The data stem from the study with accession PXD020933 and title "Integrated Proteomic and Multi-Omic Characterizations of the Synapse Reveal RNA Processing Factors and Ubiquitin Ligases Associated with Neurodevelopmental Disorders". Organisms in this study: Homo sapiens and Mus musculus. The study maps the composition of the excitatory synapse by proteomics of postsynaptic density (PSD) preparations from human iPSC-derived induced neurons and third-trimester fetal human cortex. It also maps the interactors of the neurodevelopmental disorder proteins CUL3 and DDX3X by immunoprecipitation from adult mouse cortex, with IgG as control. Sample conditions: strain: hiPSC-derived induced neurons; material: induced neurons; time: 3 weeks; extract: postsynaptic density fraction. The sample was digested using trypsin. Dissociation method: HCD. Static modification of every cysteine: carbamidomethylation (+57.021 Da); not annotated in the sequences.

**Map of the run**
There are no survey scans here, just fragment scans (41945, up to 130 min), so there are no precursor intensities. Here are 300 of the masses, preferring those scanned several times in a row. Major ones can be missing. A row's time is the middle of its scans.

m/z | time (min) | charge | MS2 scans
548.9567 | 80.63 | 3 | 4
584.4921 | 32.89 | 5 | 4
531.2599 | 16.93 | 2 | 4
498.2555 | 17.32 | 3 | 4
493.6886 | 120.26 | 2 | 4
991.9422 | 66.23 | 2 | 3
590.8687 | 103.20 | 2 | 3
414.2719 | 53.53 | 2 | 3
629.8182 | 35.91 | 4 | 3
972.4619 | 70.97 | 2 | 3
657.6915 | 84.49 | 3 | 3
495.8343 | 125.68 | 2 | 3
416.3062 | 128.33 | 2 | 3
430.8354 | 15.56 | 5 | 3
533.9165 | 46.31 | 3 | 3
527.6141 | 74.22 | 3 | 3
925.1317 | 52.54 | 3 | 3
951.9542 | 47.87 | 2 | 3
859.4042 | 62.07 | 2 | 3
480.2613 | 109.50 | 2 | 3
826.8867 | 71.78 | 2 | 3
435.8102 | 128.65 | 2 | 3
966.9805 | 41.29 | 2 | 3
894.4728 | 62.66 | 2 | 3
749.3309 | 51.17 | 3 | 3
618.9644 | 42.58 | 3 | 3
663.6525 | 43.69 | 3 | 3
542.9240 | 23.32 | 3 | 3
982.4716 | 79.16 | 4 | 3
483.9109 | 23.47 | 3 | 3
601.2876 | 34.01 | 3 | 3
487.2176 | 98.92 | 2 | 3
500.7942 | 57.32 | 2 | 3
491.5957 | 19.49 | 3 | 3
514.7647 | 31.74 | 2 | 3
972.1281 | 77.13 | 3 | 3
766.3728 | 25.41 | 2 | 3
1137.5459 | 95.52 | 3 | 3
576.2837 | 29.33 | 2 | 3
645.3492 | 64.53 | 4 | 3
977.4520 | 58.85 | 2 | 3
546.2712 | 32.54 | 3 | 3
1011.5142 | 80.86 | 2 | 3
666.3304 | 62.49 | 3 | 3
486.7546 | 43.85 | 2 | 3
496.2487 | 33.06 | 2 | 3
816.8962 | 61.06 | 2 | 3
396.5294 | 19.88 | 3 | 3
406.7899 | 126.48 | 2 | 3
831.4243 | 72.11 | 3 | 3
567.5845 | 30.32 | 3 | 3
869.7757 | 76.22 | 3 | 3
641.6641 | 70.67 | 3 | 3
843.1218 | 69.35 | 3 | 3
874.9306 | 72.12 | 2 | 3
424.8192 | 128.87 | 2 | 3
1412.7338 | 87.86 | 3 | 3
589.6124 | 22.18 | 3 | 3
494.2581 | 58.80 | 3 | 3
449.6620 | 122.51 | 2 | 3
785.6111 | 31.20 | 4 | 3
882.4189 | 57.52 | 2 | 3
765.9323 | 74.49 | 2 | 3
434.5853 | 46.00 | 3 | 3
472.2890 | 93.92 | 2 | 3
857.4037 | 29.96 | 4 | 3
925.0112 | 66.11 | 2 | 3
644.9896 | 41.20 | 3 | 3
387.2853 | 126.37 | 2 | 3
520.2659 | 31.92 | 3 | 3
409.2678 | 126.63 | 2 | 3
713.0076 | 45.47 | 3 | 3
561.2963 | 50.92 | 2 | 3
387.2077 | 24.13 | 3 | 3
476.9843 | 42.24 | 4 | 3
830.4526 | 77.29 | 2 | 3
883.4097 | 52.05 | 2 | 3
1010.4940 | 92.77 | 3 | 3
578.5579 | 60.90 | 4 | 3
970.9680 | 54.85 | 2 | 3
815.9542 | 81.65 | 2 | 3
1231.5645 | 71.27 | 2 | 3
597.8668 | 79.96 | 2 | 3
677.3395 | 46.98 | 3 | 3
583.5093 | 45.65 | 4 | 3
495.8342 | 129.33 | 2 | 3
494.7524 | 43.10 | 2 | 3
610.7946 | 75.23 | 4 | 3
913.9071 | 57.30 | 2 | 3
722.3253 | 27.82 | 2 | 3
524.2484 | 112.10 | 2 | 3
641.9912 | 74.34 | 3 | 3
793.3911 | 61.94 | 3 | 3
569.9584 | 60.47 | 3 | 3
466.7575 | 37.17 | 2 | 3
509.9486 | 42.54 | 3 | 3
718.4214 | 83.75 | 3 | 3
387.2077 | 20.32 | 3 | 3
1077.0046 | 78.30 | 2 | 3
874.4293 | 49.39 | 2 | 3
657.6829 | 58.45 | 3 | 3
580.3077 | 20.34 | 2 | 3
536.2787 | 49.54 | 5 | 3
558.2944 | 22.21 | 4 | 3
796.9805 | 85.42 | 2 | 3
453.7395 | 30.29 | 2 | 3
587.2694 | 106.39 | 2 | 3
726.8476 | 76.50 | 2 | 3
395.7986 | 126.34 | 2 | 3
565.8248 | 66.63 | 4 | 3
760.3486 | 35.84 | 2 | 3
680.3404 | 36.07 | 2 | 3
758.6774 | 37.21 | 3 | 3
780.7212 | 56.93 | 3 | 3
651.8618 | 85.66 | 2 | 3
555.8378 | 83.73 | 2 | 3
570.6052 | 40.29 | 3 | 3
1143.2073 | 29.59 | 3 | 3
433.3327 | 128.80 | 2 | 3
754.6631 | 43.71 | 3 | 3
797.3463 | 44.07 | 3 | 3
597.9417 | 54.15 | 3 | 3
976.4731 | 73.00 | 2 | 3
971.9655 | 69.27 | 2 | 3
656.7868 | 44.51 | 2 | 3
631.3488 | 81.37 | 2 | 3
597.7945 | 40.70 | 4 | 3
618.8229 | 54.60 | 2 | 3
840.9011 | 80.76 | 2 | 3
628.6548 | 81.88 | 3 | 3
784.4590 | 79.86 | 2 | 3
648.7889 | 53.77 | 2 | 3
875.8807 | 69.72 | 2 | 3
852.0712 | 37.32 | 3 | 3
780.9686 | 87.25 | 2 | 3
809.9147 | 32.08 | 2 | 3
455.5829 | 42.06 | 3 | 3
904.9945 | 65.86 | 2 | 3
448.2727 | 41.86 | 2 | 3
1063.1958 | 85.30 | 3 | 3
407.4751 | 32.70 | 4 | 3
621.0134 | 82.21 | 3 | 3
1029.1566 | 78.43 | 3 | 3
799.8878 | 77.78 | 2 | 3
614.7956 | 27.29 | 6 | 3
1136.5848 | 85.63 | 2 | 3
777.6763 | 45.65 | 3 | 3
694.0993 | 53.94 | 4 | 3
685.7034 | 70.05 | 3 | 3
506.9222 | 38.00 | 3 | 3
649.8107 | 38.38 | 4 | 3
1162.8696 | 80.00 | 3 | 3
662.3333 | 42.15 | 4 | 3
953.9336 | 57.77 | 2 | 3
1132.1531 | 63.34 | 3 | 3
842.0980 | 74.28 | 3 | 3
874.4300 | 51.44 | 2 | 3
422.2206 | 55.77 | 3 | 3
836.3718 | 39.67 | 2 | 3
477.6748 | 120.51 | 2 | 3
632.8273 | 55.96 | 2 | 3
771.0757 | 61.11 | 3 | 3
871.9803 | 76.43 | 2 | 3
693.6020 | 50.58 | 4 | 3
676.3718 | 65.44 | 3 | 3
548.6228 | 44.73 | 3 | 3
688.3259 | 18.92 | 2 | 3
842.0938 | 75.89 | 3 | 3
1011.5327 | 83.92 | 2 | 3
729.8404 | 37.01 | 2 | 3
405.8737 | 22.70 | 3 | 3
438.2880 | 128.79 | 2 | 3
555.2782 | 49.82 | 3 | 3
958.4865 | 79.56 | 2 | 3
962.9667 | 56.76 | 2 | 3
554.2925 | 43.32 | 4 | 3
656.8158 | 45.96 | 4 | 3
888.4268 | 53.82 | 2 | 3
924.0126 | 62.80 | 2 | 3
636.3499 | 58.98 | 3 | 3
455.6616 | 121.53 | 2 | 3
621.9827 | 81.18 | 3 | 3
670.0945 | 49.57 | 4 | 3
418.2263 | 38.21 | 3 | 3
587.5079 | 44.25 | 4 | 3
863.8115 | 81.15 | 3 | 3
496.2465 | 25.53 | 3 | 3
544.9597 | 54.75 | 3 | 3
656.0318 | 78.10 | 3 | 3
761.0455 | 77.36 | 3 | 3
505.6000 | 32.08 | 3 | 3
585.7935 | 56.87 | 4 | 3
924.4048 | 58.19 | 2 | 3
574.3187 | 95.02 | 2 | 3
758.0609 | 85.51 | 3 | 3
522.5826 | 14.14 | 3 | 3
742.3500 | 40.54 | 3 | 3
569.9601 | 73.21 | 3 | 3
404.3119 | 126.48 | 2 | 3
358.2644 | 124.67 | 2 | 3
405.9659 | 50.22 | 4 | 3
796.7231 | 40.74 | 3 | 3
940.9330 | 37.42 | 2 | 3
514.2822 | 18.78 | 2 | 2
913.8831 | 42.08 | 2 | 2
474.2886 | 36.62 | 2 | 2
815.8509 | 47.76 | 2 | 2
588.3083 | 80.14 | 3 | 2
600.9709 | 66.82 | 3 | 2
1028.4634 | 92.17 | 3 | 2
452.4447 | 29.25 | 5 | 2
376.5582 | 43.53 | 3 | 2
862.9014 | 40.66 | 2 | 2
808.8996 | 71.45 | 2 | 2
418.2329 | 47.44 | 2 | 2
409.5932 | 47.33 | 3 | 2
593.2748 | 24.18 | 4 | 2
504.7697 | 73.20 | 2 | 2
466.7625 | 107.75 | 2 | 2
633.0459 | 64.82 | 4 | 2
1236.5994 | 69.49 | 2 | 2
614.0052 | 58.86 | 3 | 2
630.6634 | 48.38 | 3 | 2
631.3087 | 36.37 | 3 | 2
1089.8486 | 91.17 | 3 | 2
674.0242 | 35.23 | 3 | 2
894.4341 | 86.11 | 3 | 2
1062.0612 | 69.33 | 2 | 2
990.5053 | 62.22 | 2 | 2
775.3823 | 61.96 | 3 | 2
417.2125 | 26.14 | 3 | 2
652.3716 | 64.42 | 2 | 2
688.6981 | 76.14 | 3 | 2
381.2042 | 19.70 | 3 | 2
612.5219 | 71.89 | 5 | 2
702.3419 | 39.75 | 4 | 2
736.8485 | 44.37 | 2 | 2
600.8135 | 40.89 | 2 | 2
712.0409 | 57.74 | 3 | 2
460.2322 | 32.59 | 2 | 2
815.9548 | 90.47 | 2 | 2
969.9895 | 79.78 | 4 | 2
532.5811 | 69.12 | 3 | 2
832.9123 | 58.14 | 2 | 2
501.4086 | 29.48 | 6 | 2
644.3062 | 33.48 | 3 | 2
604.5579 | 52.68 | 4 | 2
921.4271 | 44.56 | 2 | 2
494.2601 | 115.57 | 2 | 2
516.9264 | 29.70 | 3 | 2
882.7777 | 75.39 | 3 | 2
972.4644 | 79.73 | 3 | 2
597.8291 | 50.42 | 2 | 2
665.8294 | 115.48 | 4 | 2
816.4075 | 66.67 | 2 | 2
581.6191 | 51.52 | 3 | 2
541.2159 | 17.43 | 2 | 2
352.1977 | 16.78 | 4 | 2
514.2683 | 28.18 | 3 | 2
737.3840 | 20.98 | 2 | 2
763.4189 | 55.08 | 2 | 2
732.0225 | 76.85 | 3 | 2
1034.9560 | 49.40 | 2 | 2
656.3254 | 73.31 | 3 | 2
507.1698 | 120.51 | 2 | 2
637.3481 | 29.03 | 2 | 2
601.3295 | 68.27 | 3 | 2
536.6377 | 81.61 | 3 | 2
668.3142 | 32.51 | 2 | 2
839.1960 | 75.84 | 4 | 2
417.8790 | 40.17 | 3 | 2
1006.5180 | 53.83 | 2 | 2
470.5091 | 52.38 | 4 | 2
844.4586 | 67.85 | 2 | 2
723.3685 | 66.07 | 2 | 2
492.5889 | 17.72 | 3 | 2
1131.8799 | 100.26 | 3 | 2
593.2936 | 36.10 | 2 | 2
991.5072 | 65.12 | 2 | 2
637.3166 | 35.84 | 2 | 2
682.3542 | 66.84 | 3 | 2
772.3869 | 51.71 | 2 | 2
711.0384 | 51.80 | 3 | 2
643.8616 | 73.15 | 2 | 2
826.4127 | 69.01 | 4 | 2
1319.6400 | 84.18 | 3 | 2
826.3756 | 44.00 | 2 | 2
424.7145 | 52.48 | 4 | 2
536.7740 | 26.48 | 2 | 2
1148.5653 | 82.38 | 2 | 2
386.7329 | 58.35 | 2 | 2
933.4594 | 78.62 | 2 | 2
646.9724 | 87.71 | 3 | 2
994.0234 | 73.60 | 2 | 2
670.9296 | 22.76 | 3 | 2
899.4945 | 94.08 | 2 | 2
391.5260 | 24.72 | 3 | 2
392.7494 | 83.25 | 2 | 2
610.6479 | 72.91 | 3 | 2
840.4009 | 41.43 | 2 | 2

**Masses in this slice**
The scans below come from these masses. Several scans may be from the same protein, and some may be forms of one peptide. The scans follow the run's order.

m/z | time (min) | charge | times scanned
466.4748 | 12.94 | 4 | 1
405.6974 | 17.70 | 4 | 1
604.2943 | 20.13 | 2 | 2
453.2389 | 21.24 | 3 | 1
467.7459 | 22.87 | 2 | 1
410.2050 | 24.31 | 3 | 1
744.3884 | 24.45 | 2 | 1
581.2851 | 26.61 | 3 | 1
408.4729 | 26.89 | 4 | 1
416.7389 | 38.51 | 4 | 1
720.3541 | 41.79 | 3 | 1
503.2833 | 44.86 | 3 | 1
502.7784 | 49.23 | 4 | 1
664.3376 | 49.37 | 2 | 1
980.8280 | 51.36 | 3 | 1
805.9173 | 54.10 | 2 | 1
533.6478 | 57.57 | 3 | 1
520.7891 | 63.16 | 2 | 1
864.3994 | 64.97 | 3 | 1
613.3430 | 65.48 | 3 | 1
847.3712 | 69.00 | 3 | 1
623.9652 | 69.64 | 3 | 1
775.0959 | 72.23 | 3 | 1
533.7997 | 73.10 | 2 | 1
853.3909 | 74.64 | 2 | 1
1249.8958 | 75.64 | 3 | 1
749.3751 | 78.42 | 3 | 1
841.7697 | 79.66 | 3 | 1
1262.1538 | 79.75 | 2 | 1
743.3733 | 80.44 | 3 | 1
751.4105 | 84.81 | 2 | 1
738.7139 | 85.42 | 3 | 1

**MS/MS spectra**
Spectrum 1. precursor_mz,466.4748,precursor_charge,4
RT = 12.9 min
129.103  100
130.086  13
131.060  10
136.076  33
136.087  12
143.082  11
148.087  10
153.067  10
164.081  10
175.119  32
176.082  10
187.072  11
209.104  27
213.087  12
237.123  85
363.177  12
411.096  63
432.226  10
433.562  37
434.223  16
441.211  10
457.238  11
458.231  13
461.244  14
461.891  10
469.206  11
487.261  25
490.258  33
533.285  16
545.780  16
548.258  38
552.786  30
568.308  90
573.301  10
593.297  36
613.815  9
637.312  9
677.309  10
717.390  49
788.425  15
Fragment annotation: 717.390 -> y6 | 788.425 -> y7 | 487.261 -> y9++ | 593.297 -> y11++ | 209.104 -> b2 | 363.177 -> b4 | 548.258 -> b7 | 677.309 -> b8 | 129.103 -> y1-H2O | 130.086 -> y1-NH3 | 469.206 -> internal-PDGQA
Rank 1: HAPGAGGEPDGQAPTSERK isolated at M+1
Assignment confidence: probable, 90%
Not ruled out: nothing close
Source protein: Immunoglobulin superfamily containing leucine-rich repeat protein 2 (ISLR2, Q6UXK2)

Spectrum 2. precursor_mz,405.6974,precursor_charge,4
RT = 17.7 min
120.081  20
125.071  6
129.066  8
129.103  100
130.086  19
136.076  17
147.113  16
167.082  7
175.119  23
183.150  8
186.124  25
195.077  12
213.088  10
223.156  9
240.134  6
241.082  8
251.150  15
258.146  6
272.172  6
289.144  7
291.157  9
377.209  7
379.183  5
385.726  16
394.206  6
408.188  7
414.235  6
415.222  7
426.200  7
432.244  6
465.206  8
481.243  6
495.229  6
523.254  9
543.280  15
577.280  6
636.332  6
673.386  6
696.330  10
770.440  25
Fragment annotation: 147.113 -> y1 | 291.157 -> y4++ | 696.330 -> y5 | 465.206 -> y11+++ | 240.134 -> b4++ | 129.103 -> y1-H2O | 130.086 -> y1-NH3 | 136.076 -> imm Y
Rank 1: LLHDEQSTDDRYK
Assignment confidence: probable, 90%
Not ruled out: nothing close
Source protein: a variant or close relative of Girdin (CCDC88A, Q3V6T2)

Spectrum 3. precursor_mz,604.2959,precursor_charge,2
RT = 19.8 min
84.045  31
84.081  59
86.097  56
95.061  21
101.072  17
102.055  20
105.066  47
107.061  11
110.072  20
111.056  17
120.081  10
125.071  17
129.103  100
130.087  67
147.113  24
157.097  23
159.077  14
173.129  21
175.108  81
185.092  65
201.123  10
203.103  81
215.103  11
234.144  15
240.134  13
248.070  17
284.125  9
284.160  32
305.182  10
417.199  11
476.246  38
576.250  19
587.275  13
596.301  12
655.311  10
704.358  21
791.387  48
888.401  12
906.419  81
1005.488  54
Fragment annotation: 147.113 -> y1 | 234.144 -> y2 | 305.182 -> y3 | 476.246 -> y5 | 704.358 -> y7 | 791.387 -> y8 | 906.419 -> y9 | 1005.488 -> y10 | 203.103 -> b2 | 417.199 -> b4 | 129.103 -> y1-H2O | 130.087 -> y1-NH3 | 587.275 -> y6-H2O | 888.401 -> y9-H2O | 185.092 -> b2-H2O | 284.160 -> b3-H2O | 175.108 -> a2 | 159.077 -> internal-AS | 173.129 -> internal-TV-CO | 201.123 -> internal-TV | 215.103 -> internal-VD | 84.045 -> imm E-H2O | 84.081 -> imm K-NH3 | 102.055 -> imm E
Rank 1: TTVDSVEGNASK
Assignment confidence: secure, 99%
Not ruled out: nothing close
Source protein: Girdin (CCDC88A, Q3V6T2)

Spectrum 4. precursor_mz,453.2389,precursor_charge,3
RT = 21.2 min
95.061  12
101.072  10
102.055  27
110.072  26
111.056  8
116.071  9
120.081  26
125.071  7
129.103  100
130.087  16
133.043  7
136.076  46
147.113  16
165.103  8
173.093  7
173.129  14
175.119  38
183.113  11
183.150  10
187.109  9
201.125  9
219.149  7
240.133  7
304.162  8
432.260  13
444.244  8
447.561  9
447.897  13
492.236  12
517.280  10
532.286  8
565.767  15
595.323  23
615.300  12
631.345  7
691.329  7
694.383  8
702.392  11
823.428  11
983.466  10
Fragment annotation: 175.119 -> y1 | 304.162 -> y2 | 432.260 -> y3 | 595.323 -> y4 | 694.383 -> y5 | 823.428 -> y6 | 983.466 -> y7 | 492.236 -> y7++ | 565.767 -> y8++ | 615.300 -> y9++ | 447.561 -> p-NH3+++ | 102.055 -> imm E | 120.081 -> imm F | 133.043 -> imm C(cam) | 136.076 -> imm Y | 447.897 -> p-NH3+++ iso1
Rank 1: KVFCEVYKER
Assignment confidence: secure, 99%
Not ruled out: nothing close
Source protein: Gamma-aminobutyric acid type B receptor subunit 1 (GABBR1, Q9UBS5)

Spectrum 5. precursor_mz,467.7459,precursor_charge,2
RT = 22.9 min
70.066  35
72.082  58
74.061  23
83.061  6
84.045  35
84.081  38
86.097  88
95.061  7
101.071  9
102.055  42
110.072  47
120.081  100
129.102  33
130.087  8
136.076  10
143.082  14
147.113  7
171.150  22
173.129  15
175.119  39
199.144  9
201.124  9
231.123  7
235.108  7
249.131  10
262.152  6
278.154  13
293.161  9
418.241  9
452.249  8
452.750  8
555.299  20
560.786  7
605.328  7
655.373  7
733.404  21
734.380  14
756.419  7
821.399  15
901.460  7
Fragment annotation: 175.119 -> y1 | 262.152 -> y2 | 605.328 -> y5 | 821.399 -> y7 | 201.124 -> b2 | 173.129 -> a2 | 74.061 -> imm T | 84.045 -> imm E-H2O | 86.097 -> imm L/I | 102.055 -> imm E
Rank 1: ISETLESR
Assignment confidence: uncertain, 50%
Not ruled out: ISETIESR (uncertain, 50%)
Source protein: Girdin (CCDC88A, Q3V6T2)

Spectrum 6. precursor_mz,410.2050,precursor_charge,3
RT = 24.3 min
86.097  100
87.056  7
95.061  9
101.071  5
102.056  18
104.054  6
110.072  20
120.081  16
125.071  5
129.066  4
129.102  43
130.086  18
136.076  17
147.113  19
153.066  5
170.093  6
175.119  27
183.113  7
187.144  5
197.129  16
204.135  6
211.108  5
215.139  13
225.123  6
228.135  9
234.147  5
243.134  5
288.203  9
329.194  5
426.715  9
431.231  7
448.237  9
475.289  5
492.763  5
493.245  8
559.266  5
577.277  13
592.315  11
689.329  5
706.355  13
Fragment annotation: 147.113 -> y1 | 475.289 -> y4 | 129.102 -> y1-H2O | 130.086 -> y1-NH3 | 426.715 -> y7-H2O++ | 87.056 -> a1 | 86.097 -> imm L/I | 101.071 -> imm Q | 102.056 -> imm E | 104.054 -> imm M | 110.072 -> imm H
Rank 1: NMIEEHSQLK
Assignment confidence: uncertain, 60%
Not ruled out: nothing close
Source protein: Triple functional domain protein (TRIO, O75962), if the peptide is right

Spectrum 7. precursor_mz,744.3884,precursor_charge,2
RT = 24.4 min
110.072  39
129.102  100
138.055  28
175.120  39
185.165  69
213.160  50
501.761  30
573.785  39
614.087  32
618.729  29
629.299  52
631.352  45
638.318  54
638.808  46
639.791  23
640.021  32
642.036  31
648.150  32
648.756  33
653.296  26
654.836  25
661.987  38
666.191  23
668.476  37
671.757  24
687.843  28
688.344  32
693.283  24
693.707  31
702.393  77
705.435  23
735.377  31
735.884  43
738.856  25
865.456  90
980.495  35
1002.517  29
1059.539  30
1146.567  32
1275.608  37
Fragment annotation: 175.120 -> y1 | 631.352 -> y5 | 702.393 -> y6 | 865.456 -> y7 | 1002.517 -> y8 | 501.761 -> y8++ | 1059.539 -> y9 | 1146.567 -> y10 | 573.785 -> y10++ | 1275.608 -> y11 | 638.318 -> y11++ | 687.843 -> y12++ | 213.160 -> b2 | 629.299 -> y11-H2O++ | 185.165 -> a2 | 735.377 -> p-H2O++ | 735.884 -> p-NH3++ | 110.072 -> imm H | 688.344 -> y12++ iso1
Rank 1: LVESGHYASQQIR
Assignment confidence: secure, 99%
Not ruled out: nothing close
Source protein: Triple functional domain protein (TRIO, O75962)

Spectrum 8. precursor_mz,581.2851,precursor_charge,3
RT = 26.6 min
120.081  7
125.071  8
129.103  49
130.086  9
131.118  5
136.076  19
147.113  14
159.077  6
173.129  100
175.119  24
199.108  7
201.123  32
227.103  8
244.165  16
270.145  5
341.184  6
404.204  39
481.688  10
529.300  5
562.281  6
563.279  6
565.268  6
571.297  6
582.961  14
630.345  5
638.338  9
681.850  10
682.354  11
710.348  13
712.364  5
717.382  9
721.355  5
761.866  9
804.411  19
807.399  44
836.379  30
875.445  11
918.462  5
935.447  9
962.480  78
Fragment annotation: 175.119 -> y1 | 710.348 -> y5 | 807.399 -> y6 | 404.204 -> y6++ | 721.355 -> b6 | 836.379 -> b7 | 935.447 -> b8 | 199.108 -> b2-NH3 | 136.076 -> imm Y
Rank 1: KSVQYDDVPEYKDR
Assignment confidence: probable, 90%
Not ruled out: nothing close
Source protein: CD166 antigen (ALCAM, Q13740)

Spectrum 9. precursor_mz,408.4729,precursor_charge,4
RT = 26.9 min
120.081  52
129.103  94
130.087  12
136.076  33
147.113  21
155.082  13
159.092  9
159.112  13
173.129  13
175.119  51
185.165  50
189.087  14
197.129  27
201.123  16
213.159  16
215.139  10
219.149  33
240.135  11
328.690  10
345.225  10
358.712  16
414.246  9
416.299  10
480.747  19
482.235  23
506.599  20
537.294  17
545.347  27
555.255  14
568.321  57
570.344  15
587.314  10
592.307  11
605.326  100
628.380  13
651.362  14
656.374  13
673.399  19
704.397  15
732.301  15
Fragment annotation: 175.119 -> y1 | 416.299 -> y3 | 545.347 -> y4 | 673.399 -> y5 | 651.362 -> y10++ | 506.599 -> y12+++ | 201.123 -> b2 | 656.374 -> y5-NH3 | 328.690 -> y5-NH3++ | 173.129 -> a2
Rank 1: LSEKEEEIQELKR
Assignment confidence: secure, 99%
Not ruled out: nothing close
Source protein: cGMP-dependent protein kinase 1 (PRKG1, Q13976)

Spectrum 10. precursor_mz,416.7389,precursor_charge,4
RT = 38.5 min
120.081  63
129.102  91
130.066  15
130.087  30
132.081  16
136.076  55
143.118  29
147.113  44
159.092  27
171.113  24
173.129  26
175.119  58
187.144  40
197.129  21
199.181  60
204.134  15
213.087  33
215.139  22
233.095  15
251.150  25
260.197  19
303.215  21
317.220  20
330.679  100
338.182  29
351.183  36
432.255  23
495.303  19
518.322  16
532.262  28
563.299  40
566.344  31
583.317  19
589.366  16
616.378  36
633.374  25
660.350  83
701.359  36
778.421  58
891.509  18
Fragment annotation: 175.119 -> y1 | 303.215 -> y2 | 432.255 -> y3 | 563.299 -> y4 | 660.350 -> y5 | 330.679 -> y5++ | 199.181 -> a2 | 495.303 -> internal-LRPQ
Rank 1: LILRPQAPDPMEKR
Assignment confidence: probable, 90%
Not ruled out: nothing close
Source protein: Immunoglobulin superfamily containing leucine-rich repeat protein 2 (ISLR2, Q6UXK2)

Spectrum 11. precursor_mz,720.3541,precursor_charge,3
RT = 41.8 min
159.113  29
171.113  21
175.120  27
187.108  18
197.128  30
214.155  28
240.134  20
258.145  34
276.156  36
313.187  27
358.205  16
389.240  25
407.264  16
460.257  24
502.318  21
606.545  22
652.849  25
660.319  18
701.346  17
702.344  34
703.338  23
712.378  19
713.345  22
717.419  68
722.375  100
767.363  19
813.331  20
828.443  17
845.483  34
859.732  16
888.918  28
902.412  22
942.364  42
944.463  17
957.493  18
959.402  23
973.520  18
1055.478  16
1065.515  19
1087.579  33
Fragment annotation: 276.156 -> y2 | 389.240 -> y3 | 502.318 -> y4 | 717.419 -> y6 | 845.483 -> y7 | 973.520 -> y8 | 1087.579 -> y9 | 959.402 -> b8 | 258.145 -> y2-H2O | 828.443 -> y7-NH3 | 813.331 -> b7-NH3 | 942.364 -> b8-NH3 | 214.155 -> a2
Rank 1: QLDDKDDEINQQSQLIEK
Assignment confidence: probable, 90%
Not ruled out: nothing close
Source protein: Kinesin heavy chain isoform 5A (KIF5A, Q12840)

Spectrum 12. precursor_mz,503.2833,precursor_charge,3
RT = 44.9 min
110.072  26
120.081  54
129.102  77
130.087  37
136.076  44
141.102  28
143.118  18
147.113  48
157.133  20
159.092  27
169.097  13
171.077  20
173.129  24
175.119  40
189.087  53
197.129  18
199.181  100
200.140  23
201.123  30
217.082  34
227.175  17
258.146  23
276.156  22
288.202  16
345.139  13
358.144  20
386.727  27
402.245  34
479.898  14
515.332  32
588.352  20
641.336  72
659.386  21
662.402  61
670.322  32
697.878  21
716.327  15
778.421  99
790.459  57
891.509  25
Fragment annotation: 147.113 -> y1 | 276.156 -> y2 | 716.327 -> y6 | 641.336 -> y11++ | 697.878 -> y12++ | 227.175 -> b2 | 129.102 -> y1-H2O | 130.087 -> y1-NH3 | 258.146 -> y2-H2O | 288.202 -> b5-H2O++ | 199.181 -> a2 | 358.144 -> internal-PME
Rank 1: LILRPQAPDPMEK
Assignment confidence: probable, 90%
Not ruled out: nothing close
Source protein: Immunoglobulin superfamily containing leucine-rich repeat protein 2 (ISLR2, Q6UXK2)

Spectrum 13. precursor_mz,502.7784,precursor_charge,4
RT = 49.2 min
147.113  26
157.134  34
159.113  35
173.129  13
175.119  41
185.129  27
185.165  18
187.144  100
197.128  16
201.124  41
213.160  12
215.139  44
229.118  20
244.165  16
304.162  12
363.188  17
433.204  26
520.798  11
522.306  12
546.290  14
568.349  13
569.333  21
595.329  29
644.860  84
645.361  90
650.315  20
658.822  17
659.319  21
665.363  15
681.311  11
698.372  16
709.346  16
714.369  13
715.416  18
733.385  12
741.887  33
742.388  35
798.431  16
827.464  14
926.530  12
Fragment annotation: 175.119 -> y1 | 520.798 -> y9++ | 698.372 -> y13++ | 741.887 -> y14++ | 798.431 -> y15++ | 185.129 -> b2 | 157.134 -> a2 | 742.388 -> y14++ iso1
Rank 1: ALVELSGNSPHDVSSVLKR
Assignment confidence: probable, 90%
Not ruled out: nothing close
Source protein: GEM-interacting protein (GMIP, Q9P107)

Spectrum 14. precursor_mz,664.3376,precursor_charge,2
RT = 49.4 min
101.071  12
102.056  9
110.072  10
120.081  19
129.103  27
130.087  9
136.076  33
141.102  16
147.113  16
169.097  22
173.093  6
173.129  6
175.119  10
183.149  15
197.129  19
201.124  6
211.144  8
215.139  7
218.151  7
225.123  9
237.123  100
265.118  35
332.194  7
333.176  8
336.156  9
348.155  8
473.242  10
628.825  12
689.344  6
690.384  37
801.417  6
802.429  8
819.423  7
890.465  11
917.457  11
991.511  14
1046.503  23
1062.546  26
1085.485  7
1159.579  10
Fragment annotation: 147.113 -> y1 | 332.194 -> y3 | 689.344 -> y6 | 802.429 -> y7 | 917.457 -> y8 | 1046.503 -> y9 | 1159.579 -> y10 | 628.825 -> y11++ | 169.097 -> b2 | 129.103 -> y1-H2O | 130.087 -> y1-NH3 | 141.102 -> a2 | 101.071 -> imm Q | 102.056 -> imm E
Rank 1: APIEDLDLEGQK
Assignment confidence: probable, 90%
Not ruled out: nothing close
Source protein: Triple functional domain protein (TRIO, O75962)

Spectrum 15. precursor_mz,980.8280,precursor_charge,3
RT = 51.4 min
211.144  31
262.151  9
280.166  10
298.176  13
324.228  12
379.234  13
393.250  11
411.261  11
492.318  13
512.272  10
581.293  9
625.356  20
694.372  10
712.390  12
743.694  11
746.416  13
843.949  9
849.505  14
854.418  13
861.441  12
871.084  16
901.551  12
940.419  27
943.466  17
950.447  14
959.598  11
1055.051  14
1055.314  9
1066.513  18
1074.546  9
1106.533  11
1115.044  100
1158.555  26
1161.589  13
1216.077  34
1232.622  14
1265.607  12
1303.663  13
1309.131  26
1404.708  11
Fragment annotation: 262.151 -> y2 | 746.416 -> y6 | 861.441 -> y7 | 1074.546 -> y9 | 1161.589 -> y10 | 581.293 -> y10++ | 1232.622 -> y11 | 1303.663 -> y12 | 1404.708 -> y13 | 1066.513 -> y21++ | 1115.044 -> y22++ | 1158.555 -> y23++ | 1216.077 -> y24++ | 1265.607 -> y25++ | 1309.131 -> y26++ | 211.144 -> b2 | 324.228 -> b3 | 411.261 -> b4 | 625.356 -> b6 | 712.390 -> b7 | 1106.533 -> y22-NH3++ | 393.250 -> b4-H2O | 492.318 -> b5-H2O | 694.372 -> b7-H2O | 280.166 -> internal-PIS-H2O | 298.176 -> internal-PIS | 512.272 -> internal-PISVD
Rank 1: LPISVDSPPAAADSNTTAASNVDKVQESR
Assignment confidence: secure, 99%
Not ruled out: nothing close
Source protein: Girdin (CCDC88A, Q3V6T2)

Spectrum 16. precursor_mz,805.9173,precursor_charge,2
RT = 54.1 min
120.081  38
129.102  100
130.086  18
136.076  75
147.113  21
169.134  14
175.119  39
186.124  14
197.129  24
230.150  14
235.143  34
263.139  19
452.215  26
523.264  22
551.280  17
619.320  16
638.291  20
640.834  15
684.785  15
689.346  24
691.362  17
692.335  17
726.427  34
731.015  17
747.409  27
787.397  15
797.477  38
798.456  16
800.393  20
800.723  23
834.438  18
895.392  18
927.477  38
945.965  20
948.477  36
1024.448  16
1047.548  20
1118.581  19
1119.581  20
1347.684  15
Fragment annotation: no assignments
Rank 1: no peptide assigned

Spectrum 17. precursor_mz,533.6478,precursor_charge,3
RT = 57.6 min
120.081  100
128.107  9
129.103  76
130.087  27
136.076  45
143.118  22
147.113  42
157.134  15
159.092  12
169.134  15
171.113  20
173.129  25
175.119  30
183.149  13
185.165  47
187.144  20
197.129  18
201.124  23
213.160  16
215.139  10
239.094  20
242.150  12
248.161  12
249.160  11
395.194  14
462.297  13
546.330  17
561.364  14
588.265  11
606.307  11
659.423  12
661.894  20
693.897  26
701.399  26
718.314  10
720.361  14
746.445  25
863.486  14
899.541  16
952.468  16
Fragment annotation: 147.113 -> y1 | 899.541 -> y8 | 693.897 -> y13++ | 213.160 -> b2 | 129.103 -> y1-H2O | 130.087 -> y1-NH3 | 201.124 -> y2-NH3 | 661.894 -> y13-CH4SO++ | 185.165 -> a2 | 242.150 -> internal-GLA
Rank 1: VLGLAVM(+15.99)PLRDVTAK
Assignment confidence: uncertain, 60%
Not ruled out: nothing close
Source protein: Protein unc-13 homolog B (UNC13B, O14795), if the peptide is right

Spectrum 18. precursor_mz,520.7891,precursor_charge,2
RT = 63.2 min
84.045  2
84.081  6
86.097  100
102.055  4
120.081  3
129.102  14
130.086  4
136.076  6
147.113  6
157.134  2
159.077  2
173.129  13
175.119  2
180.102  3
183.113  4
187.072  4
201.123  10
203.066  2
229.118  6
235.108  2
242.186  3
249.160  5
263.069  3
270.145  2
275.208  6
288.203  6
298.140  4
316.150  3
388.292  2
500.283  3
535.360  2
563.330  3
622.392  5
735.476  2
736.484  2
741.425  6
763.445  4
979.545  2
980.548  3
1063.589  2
Fragment annotation: 175.119 -> y1 | 288.203 -> y2 | 500.283 -> y4 | 741.425 -> y7 | 187.072 -> b2 | 159.077 -> a2 | 201.123 -> internal-DL-CO | 229.118 -> internal-DL | 86.097 -> imm L/I
Rank 1: DALGALPDLR
Assignment confidence: favoured, 75%
Not ruled out: SRM(+15.99)NFLKK isolated at M+1 (outside chance, 5%)
Source protein: Immunoglobulin superfamily containing leucine-rich repeat protein 2 (ISLR2, Q6UXK2), if the peptide is right

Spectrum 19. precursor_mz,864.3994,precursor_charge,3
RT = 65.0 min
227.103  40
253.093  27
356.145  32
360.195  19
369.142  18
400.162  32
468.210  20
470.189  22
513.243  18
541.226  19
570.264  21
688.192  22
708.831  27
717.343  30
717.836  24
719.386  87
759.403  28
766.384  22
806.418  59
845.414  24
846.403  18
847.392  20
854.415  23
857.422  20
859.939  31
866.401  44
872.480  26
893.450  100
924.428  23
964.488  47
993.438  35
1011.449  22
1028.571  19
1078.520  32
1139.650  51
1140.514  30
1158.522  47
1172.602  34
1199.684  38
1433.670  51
Fragment annotation: 719.386 -> y6 | 360.195 -> y6++ | 806.418 -> y7 | 893.450 -> y8 | 964.488 -> y9 | 1078.520 -> y10 | 1433.670 -> y13 | 717.343 -> y13++ | 253.093 -> b2 | 400.162 -> b3 | 513.243 -> b4 | 570.264 -> b5 | 924.428 -> b8 | 1011.449 -> b9 | 1158.522 -> b10 | 708.831 -> y13-NH3++ | 993.438 -> b9-H2O | 1140.514 -> b10-H2O | 227.103 -> internal-PE | 356.145 -> internal-PEE | 470.189 -> internal-PEEN | 541.226 -> internal-PEENA
Rank 1: DHFLGPQESFPEENASSPFTQAR
Assignment confidence: secure, 99%
Not ruled out: nothing close
Source protein: Protein unc-13 homolog B (UNC13B, O14795)

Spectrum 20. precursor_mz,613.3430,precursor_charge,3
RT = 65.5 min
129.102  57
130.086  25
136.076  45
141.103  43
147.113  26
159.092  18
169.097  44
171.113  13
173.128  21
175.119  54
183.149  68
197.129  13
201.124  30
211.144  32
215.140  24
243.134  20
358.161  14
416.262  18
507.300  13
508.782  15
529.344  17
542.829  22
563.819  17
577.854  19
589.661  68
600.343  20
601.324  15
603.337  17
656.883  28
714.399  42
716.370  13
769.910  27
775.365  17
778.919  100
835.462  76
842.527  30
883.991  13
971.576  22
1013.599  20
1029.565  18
Against scan 14, this peptide measures about 510.35 Da heavier. The peaks in common include scan 14's b2. Shifted by that mass, divided by the ion's charge: scan 14's y3 to 842.527 (y7 here), y11++ to 883.991 (y15++ here).
Fragment annotation: 175.119 -> y1 | 416.262 -> y3 | 529.344 -> y4 | 842.527 -> y7 | 542.829 -> y9++ | 600.343 -> y10++ | 656.883 -> y11++ | 714.399 -> y12++ | 778.919 -> y13++ | 835.462 -> y14++ | 883.991 -> y15++ | 589.661 -> y15+++ | 169.097 -> b2 | 769.910 -> y13-H2O++ | 141.103 -> a2 | 183.149 -> internal-PI-CO | 211.144 -> internal-PI | 215.140 -> internal-IE-CO | 243.134 -> internal-IE | 358.161 -> internal-IED
Rank 1: APIEDLDLEGQKLLQR
Assignment confidence: secure, 99%
Not ruled out: nothing close
Source protein: Triple functional domain protein (TRIO, O75962)

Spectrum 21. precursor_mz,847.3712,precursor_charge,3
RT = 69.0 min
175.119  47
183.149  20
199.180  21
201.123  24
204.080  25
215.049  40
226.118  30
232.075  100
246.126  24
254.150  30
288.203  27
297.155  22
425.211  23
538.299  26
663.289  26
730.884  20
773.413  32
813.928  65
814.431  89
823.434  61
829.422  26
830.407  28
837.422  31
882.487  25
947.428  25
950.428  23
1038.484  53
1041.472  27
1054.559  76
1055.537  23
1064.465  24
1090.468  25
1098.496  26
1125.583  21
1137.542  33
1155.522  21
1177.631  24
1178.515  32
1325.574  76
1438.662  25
Fragment annotation: 175.119 -> y1 | 425.211 -> y3 | 538.299 -> y4 | 950.428 -> y7 | 1064.465 -> y8 | 1178.515 -> y9 | 1325.574 -> y10 | 663.289 -> y10++ | 1438.662 -> y11 | 947.428 -> y14++ | 1041.472 -> y16++ | 1098.496 -> y17++ | 232.075 -> b2 | 204.080 -> a2
Rank 1: ACLNSTYEYIFNNCHDLYSR
Assignment confidence: secure, 99%
Not ruled out: nothing close
Source protein: Protein unc-13 homolog B (UNC13B, O14795)

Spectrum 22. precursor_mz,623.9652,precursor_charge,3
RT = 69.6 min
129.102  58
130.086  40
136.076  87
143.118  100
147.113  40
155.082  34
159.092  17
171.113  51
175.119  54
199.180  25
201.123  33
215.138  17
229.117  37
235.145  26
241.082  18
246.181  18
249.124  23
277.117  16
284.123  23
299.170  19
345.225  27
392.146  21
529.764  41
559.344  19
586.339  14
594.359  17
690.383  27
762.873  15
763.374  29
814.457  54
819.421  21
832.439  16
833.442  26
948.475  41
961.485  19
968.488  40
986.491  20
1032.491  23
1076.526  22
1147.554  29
Fragment annotation: 175.119 -> y1 | 1032.491 -> y9 | 171.113 -> b2 | 968.488 -> y9-CH4SO | 143.118 -> a2 | 392.146 -> internal-FED | 136.076 -> imm Y
Rank 1: VAFEDYISNATHM(+15.99)LSR
Assignment confidence: uncertain, 60%
Not ruled out: nothing close
Source protein: Triple functional domain protein (TRIO, O75962), if the peptide is right

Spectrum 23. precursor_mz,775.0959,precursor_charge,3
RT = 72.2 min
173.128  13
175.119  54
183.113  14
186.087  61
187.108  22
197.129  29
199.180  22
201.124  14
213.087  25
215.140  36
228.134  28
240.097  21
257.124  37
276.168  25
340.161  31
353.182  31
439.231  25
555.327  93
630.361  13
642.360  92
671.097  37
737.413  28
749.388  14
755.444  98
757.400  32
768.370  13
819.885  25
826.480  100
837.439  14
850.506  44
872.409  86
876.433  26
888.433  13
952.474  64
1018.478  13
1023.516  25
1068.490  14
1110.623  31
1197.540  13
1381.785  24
Fragment annotation: 175.119 -> y1 | 555.327 -> y5 | 642.360 -> y6 | 755.444 -> y7 | 826.480 -> y8 | 1110.623 -> y11 | 1381.785 -> y14 | 186.087 -> b2 | 257.124 -> b3 | 240.097 -> b3-NH3 | 340.161 -> b4-H2O | 439.231 -> b5-H2O | 173.128 -> internal-TV-CO | 183.113 -> internal-TV-H2O | 197.129 -> internal-PV | 201.124 -> internal-TV | 228.134 -> internal-NI
Rank 1: NAATVDELKASIGNIALSPSPVR
Assignment confidence: probable, 90%
Not ruled out: nothing close
Source protein: SH3-containing GRB2-like protein 3-interacting protein 1 (SGIP1, Q9BQI5)

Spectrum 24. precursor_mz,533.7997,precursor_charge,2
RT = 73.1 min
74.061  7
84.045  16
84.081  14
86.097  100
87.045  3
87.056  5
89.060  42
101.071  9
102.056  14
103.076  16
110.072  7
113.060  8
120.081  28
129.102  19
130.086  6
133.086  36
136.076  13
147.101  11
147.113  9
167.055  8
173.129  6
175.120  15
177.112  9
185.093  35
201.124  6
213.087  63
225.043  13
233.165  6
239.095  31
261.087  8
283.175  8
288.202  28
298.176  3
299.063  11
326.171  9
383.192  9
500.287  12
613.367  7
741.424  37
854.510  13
Fragment annotation: 175.120 -> y1 | 288.202 -> y2 | 500.287 -> y4 | 613.367 -> y5 | 741.424 -> y7 | 854.510 -> y8 | 213.087 -> b2 | 326.171 -> b3 | 383.192 -> b4 | 185.093 -> a2 | 298.176 -> a3 | 86.097 -> imm L/I
Rank 1: (+26.02)-DALGALPDLR
Assignment confidence: probable, 85%
Not ruled out: nothing close
Source protein: Immunoglobulin superfamily containing leucine-rich repeat protein 2 (ISLR2, Q6UXK2)

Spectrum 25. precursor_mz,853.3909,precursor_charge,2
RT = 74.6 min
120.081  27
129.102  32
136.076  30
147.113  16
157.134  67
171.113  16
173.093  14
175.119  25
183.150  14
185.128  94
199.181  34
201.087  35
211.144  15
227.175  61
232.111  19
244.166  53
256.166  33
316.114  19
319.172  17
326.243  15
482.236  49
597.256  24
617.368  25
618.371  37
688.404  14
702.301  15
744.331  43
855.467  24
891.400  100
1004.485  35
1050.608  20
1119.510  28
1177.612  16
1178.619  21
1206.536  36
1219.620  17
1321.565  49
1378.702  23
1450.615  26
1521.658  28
Fragment annotation: 175.119 -> y1 | 319.172 -> y3 | 482.236 -> y4 | 744.331 -> y6 | 891.400 -> y7 | 1004.485 -> y8 | 1119.510 -> y9 | 1206.536 -> y10 | 1321.565 -> y11 | 1450.615 -> y12 | 1521.658 -> y13 | 185.128 -> b2 | 256.166 -> b3 | 702.301 -> b7 | 157.134 -> a2 | 173.093 -> internal-AE-CO | 201.087 -> internal-AE | 316.114 -> internal-AED | 120.081 -> imm F | 136.076 -> imm Y
Rank 1: ALAEDSDIFFDYSGR
Assignment confidence: secure, 99%
Not ruled out: nothing close
Source protein: Cytoplasmic dynein 1 intermediate chain 1 (DYNC1I1, O14576)

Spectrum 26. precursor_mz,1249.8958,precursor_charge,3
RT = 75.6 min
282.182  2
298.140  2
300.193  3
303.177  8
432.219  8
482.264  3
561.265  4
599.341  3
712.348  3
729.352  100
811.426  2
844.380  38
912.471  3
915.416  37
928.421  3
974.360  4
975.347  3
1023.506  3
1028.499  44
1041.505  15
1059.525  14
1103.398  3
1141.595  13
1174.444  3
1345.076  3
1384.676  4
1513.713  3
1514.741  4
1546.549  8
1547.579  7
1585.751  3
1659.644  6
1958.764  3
Fragment annotation: 303.177 -> y2 | 432.219 -> y3 | 561.265 -> y4 | 729.352 -> y6 | 844.380 -> y7 | 915.416 -> y8 | 1028.499 -> y9 | 1141.595 -> y10 | 1384.676 -> y12 | 1513.713 -> y13 | 300.193 -> b3 | 599.341 -> b6 | 1059.525 -> b10 | 282.182 -> b3-H2O | 811.426 -> b8-H2O | 912.471 -> b9-H2O | 1041.505 -> b10-H2O | 298.140 -> internal-PAE
Rank 1: VSILGETETEPEEDTSEGEEAEDQILADPAEEQR isolated at M+2
Assignment confidence: probable, 90%
Not ruled out: nothing close
Source protein: Immunoglobulin superfamily containing leucine-rich repeat protein 2 (ISLR2, Q6UXK2)

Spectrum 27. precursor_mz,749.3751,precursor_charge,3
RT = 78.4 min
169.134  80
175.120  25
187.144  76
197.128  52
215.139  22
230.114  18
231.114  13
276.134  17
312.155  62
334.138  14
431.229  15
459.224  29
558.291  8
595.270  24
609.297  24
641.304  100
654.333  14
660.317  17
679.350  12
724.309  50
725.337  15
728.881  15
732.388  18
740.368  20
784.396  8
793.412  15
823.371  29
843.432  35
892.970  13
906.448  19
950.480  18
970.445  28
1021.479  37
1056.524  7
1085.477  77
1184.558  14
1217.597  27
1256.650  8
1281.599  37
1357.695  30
Fragment annotation: 175.120 -> y1 | 654.333 -> y5 | 1056.524 -> y8 | 1256.650 -> y10 | 1357.695 -> y11 | 679.350 -> y11++ | 728.881 -> y12++ | 843.432 -> y14++ | 892.970 -> y15++ | 950.480 -> y16++ | 276.134 -> b3 | 784.396 -> y13-NH3++
Rank 1: GAFADVTQVTSLW(+31.99)LAHNEVR
Assignment confidence: probable, 85%
Not ruled out: nothing close
Source protein: Immunoglobulin superfamily containing leucine-rich repeat protein 2 (ISLR2, Q6UXK2)

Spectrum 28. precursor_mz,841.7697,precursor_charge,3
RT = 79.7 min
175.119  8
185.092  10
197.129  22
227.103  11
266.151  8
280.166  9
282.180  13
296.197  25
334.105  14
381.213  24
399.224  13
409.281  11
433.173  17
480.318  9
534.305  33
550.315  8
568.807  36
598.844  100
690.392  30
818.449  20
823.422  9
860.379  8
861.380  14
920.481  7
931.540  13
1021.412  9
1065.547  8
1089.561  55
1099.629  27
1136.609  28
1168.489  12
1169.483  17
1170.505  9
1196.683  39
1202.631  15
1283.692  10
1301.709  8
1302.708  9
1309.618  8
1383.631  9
Fragment annotation: 175.119 -> y1 | 534.305 -> y4 | 690.392 -> y6 | 818.449 -> y7 | 931.540 -> y8 | 1099.629 -> y10 | 550.315 -> y10++ | 1196.683 -> y11 | 598.844 -> y11++ | 282.180 -> b3-H2O | 920.481 -> b9-H2O | 1309.618 -> b13-H2O | 185.092 -> internal-SP | 197.129 -> internal-VP | 227.103 -> internal-PE | 266.151 -> internal-PPA | 296.197 -> internal-VPV
Rank 1: VSLPEPDSIACASPPALQGVPVYR
Assignment confidence: probable, 90%
Not ruled out: nothing close
Source protein: Immunoglobulin superfamily containing leucine-rich repeat protein 2 (ISLR2, Q6UXK2)

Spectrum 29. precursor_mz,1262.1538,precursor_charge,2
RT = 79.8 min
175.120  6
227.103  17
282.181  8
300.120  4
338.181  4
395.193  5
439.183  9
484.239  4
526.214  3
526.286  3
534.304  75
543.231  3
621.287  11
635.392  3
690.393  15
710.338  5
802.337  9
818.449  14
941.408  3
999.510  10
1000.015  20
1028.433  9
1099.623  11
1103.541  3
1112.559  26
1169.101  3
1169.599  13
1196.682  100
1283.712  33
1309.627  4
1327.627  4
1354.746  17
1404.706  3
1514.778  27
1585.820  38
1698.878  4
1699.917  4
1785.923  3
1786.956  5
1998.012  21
The same neutral mass as scan 28, in a different charge state and at about the same time. Recurring here: that scan's y1, y4, y6, y7, y10 and y11.
Fragment annotation: 175.120 -> y1 | 338.181 -> y2 | 534.304 -> y4 | 690.393 -> y6 | 818.449 -> y7 | 1099.623 -> y10 | 1196.682 -> y11 | 1283.712 -> y12 | 1354.746 -> y13 | 1514.778 -> y14 | 1585.820 -> y15 | 1698.878 -> y16 | 1785.923 -> y17 | 1998.012 -> y19 | 999.510 -> y19++ | 1112.559 -> y21++ | 1169.101 -> y22++ | 526.286 -> b5 | 1327.627 -> b13 | 1103.541 -> y21-H2O++ | 282.181 -> b3-H2O | 1309.627 -> b13-H2O | 227.103 -> internal-PE | 300.120 -> internal-PDS | 439.183 -> internal-PEPD | 484.239 -> internal-PDSIA | 526.214 -> internal-PEPDS | 1000.015 -> y19++ iso1
Rank 1: VSLPEPDSIACASPPALQGVPVYR
Assignment confidence: secure, 99%
Not ruled out: nothing close
Source protein: Immunoglobulin superfamily containing leucine-rich repeat protein 2 (ISLR2, Q6UXK2)

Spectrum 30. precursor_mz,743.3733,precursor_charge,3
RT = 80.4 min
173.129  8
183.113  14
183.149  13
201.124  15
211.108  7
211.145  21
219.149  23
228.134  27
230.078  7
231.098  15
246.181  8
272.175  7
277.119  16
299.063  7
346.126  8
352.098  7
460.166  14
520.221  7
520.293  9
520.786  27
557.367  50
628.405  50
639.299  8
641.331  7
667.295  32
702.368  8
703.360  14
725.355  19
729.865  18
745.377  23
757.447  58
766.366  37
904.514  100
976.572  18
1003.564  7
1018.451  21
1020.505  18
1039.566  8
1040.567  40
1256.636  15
Fragment annotation: 246.181 -> y2 | 557.367 -> y5 | 628.405 -> y6 | 757.447 -> y7 | 904.514 -> y8 | 667.295 -> b5 | 766.366 -> b6 | 702.368 -> b6-CH4SO | 219.149 -> a2 | 639.299 -> a5 | 173.129 -> internal-VT-CO | 183.113 -> internal-VT-H2O | 201.124 -> internal-VT | 230.078 -> internal-DN | 231.098 -> internal-TE | 277.119 -> internal-FE | 346.126 -> internal-TED | 460.166 -> internal-TEDN
Rank 1: FVCM(+15.99)LVTEDNVFEAPTIVK
Assignment confidence: uncertain, 60%
Not ruled out: FVCM(+15.99)LVTEDNVFEAPTLVK (outside chance, 25%)
Source protein: CD166 antigen (ALCAM, Q13740)

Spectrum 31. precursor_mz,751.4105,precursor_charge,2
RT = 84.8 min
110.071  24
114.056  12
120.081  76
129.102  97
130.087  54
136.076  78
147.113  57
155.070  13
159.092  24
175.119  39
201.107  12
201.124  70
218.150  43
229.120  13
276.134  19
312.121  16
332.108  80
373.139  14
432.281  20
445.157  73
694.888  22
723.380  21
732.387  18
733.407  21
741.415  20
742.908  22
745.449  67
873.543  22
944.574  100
Fragment annotation: 147.113 -> y1 | 218.150 -> y2 | 432.281 -> y4 | 745.449 -> y7 | 873.543 -> y8 | 944.574 -> y9 | 694.888 -> y13++ | 114.056 -> b1 | 445.157 -> b4 | 129.102 -> y1-H2O | 130.087 -> y1-NH3 | 201.124 -> y2-NH3 | 312.121 -> b3-H2O | 742.908 -> p-NH3++ | 229.120 -> internal-DI | 332.108 -> internal-SED
Rank 1: (+42.01)-ASEDIAKLAETLAK
Assignment confidence: secure, 99%
Not ruled out: nothing close
Source protein: Ran GTPase-activating protein 1 (RANGAP1, P46060)

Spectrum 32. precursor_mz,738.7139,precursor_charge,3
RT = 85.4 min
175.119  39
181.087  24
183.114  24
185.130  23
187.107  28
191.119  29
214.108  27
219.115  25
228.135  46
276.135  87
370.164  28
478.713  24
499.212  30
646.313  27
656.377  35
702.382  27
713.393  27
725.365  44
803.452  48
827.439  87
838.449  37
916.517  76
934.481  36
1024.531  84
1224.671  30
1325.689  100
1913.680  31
Against scan 27, this peptide measures about 31.98 Da lighter. The peaks in common include scan 27's b3 and y1. Shifted by that mass, divided by the ion's charge: scan 27's y8 to 1024.531, y10 to 1224.671, y11 to 1325.689, y14++ to 827.439, y16++ to 934.481.
Fragment annotation: 175.119 -> y1 | 725.365 -> y6 | 838.449 -> y7 | 1024.531 -> y8 | 1224.671 -> y10 | 1325.689 -> y11 | 827.439 -> y14++ | 934.481 -> y16++ | 276.135 -> b3 | 185.130 -> internal-LA | 228.135 -> internal-QV
Rank 1: GAFADVTQVTSLWLAHNEVR
Assignment confidence: probable, 90%
Not ruled out: nothing close
Source protein: Immunoglobulin superfamily containing leucine-rich repeat protein 2 (ISLR2, Q6UXK2)

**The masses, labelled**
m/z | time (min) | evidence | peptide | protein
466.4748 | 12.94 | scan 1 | HAPGAGGEPDGQAPTSERK isolated at M+1 | ISLR2
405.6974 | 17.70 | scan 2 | LLHDEQSTDDRYK | a variant or close relative of CCDC88A
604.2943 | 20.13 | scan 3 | TTVDSVEGNASK | CCDC88A
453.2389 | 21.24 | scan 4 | KVFCEVYKER | GABBR1
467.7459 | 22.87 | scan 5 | ISETLESR (I or L uncertain) | CCDC88A
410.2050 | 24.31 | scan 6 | NMIEEHSQLK (uncertain) | TRIO, if the peptide is right
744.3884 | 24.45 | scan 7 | LVESGHYASQQIR | TRIO
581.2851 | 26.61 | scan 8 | KSVQYDDVPEYKDR | ALCAM
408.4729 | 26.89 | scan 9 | LSEKEEEIQELKR | PRKG1
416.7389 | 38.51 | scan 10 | LILRPQAPDPMEKR | ISLR2
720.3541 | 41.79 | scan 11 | QLDDKDDEINQQSQLIEK | KIF5A
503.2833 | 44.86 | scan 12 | LILRPQAPDPMEK | ISLR2
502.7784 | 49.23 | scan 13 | ALVELSGNSPHDVSSVLKR | GMIP
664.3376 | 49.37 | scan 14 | APIEDLDLEGQK | TRIO
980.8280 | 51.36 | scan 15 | LPISVDSPPAAADSNTTAASNVDKVQESR | CCDC88A
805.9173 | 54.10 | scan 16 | unassigned | -
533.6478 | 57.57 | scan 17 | VLGLAVM(+15.99)PLRDVTAK (uncertain) | UNC13B, if the peptide is right
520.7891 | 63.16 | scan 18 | DALGALPDLR (uncertain) | ISLR2, if the peptide is right
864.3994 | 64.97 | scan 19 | DHFLGPQESFPEENASSPFTQAR | UNC13B
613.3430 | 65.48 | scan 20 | APIEDLDLEGQKLLQR | TRIO
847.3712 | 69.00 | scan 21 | ACLNSTYEYIFNNCHDLYSR | UNC13B
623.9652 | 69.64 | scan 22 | VAFEDYISNATHM(+15.99)LSR (uncertain) | TRIO, if the peptide is right
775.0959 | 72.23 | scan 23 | NAATVDELKASIGNIALSPSPVR | SGIP1
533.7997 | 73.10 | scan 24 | (+26.02)-DALGALPDLR | ISLR2
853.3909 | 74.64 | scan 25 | ALAEDSDIFFDYSGR | DYNC1I1
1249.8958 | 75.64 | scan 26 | VSILGETETEPEEDTSEGEEAEDQILADPAEEQR isolated at M+2 | ISLR2
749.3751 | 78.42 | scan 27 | GAFADVTQVTSLW(+31.99)LAHNEVR | ISLR2
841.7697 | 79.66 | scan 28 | VSLPEPDSIACASPPALQGVPVYR | ISLR2
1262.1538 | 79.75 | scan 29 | VSLPEPDSIACASPPALQGVPVYR | ISLR2
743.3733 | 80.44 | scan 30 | FVCM(+15.99)LVTEDNVFEAPTIVK (I or L uncertain) | ALCAM
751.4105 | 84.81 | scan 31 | (+42.01)-ASEDIAKLAETLAK | RANGAP1
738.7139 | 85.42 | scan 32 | GAFADVTQVTSLWLAHNEVR | ISLR2

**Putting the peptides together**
- Scans 1, 10, 12, 24, 26, 27, 28, 29 and 32: 7 peptides of Immunoglobulin superfamily containing leucine-rich repeat protein 2 (ISLR2, Q6UXK2). These scans cover residues 69-88, 141-150, 201-224, 380-398, 425-458 and 627-640 of its 745 residues. Scan 18 may belong here too.
- Scans 2, 3, 5 and 15: 4 peptides of Girdin (CCDC88A, Q3V6T2) or of its close relatives.
- Scans 7, 14 and 20: 3 peptides of Triple functional domain protein (TRIO, O75962). These scans cover residues 270-285 and 408-420 of its 3097 residues. Scans 6 and 22 may belong here too.
- Scans 8 and 30: 2 peptides of CD166 antigen (ALCAM, Q13740). These scans cover residues 76-89 and 111-129 of its 583 residues.
- Scans 19 and 21: 2 peptides of Protein unc-13 homolog B (UNC13B, O14795). These scans cover residues 351-373 and 926-945 of its 1591 residues. Scan 17 may belong here too.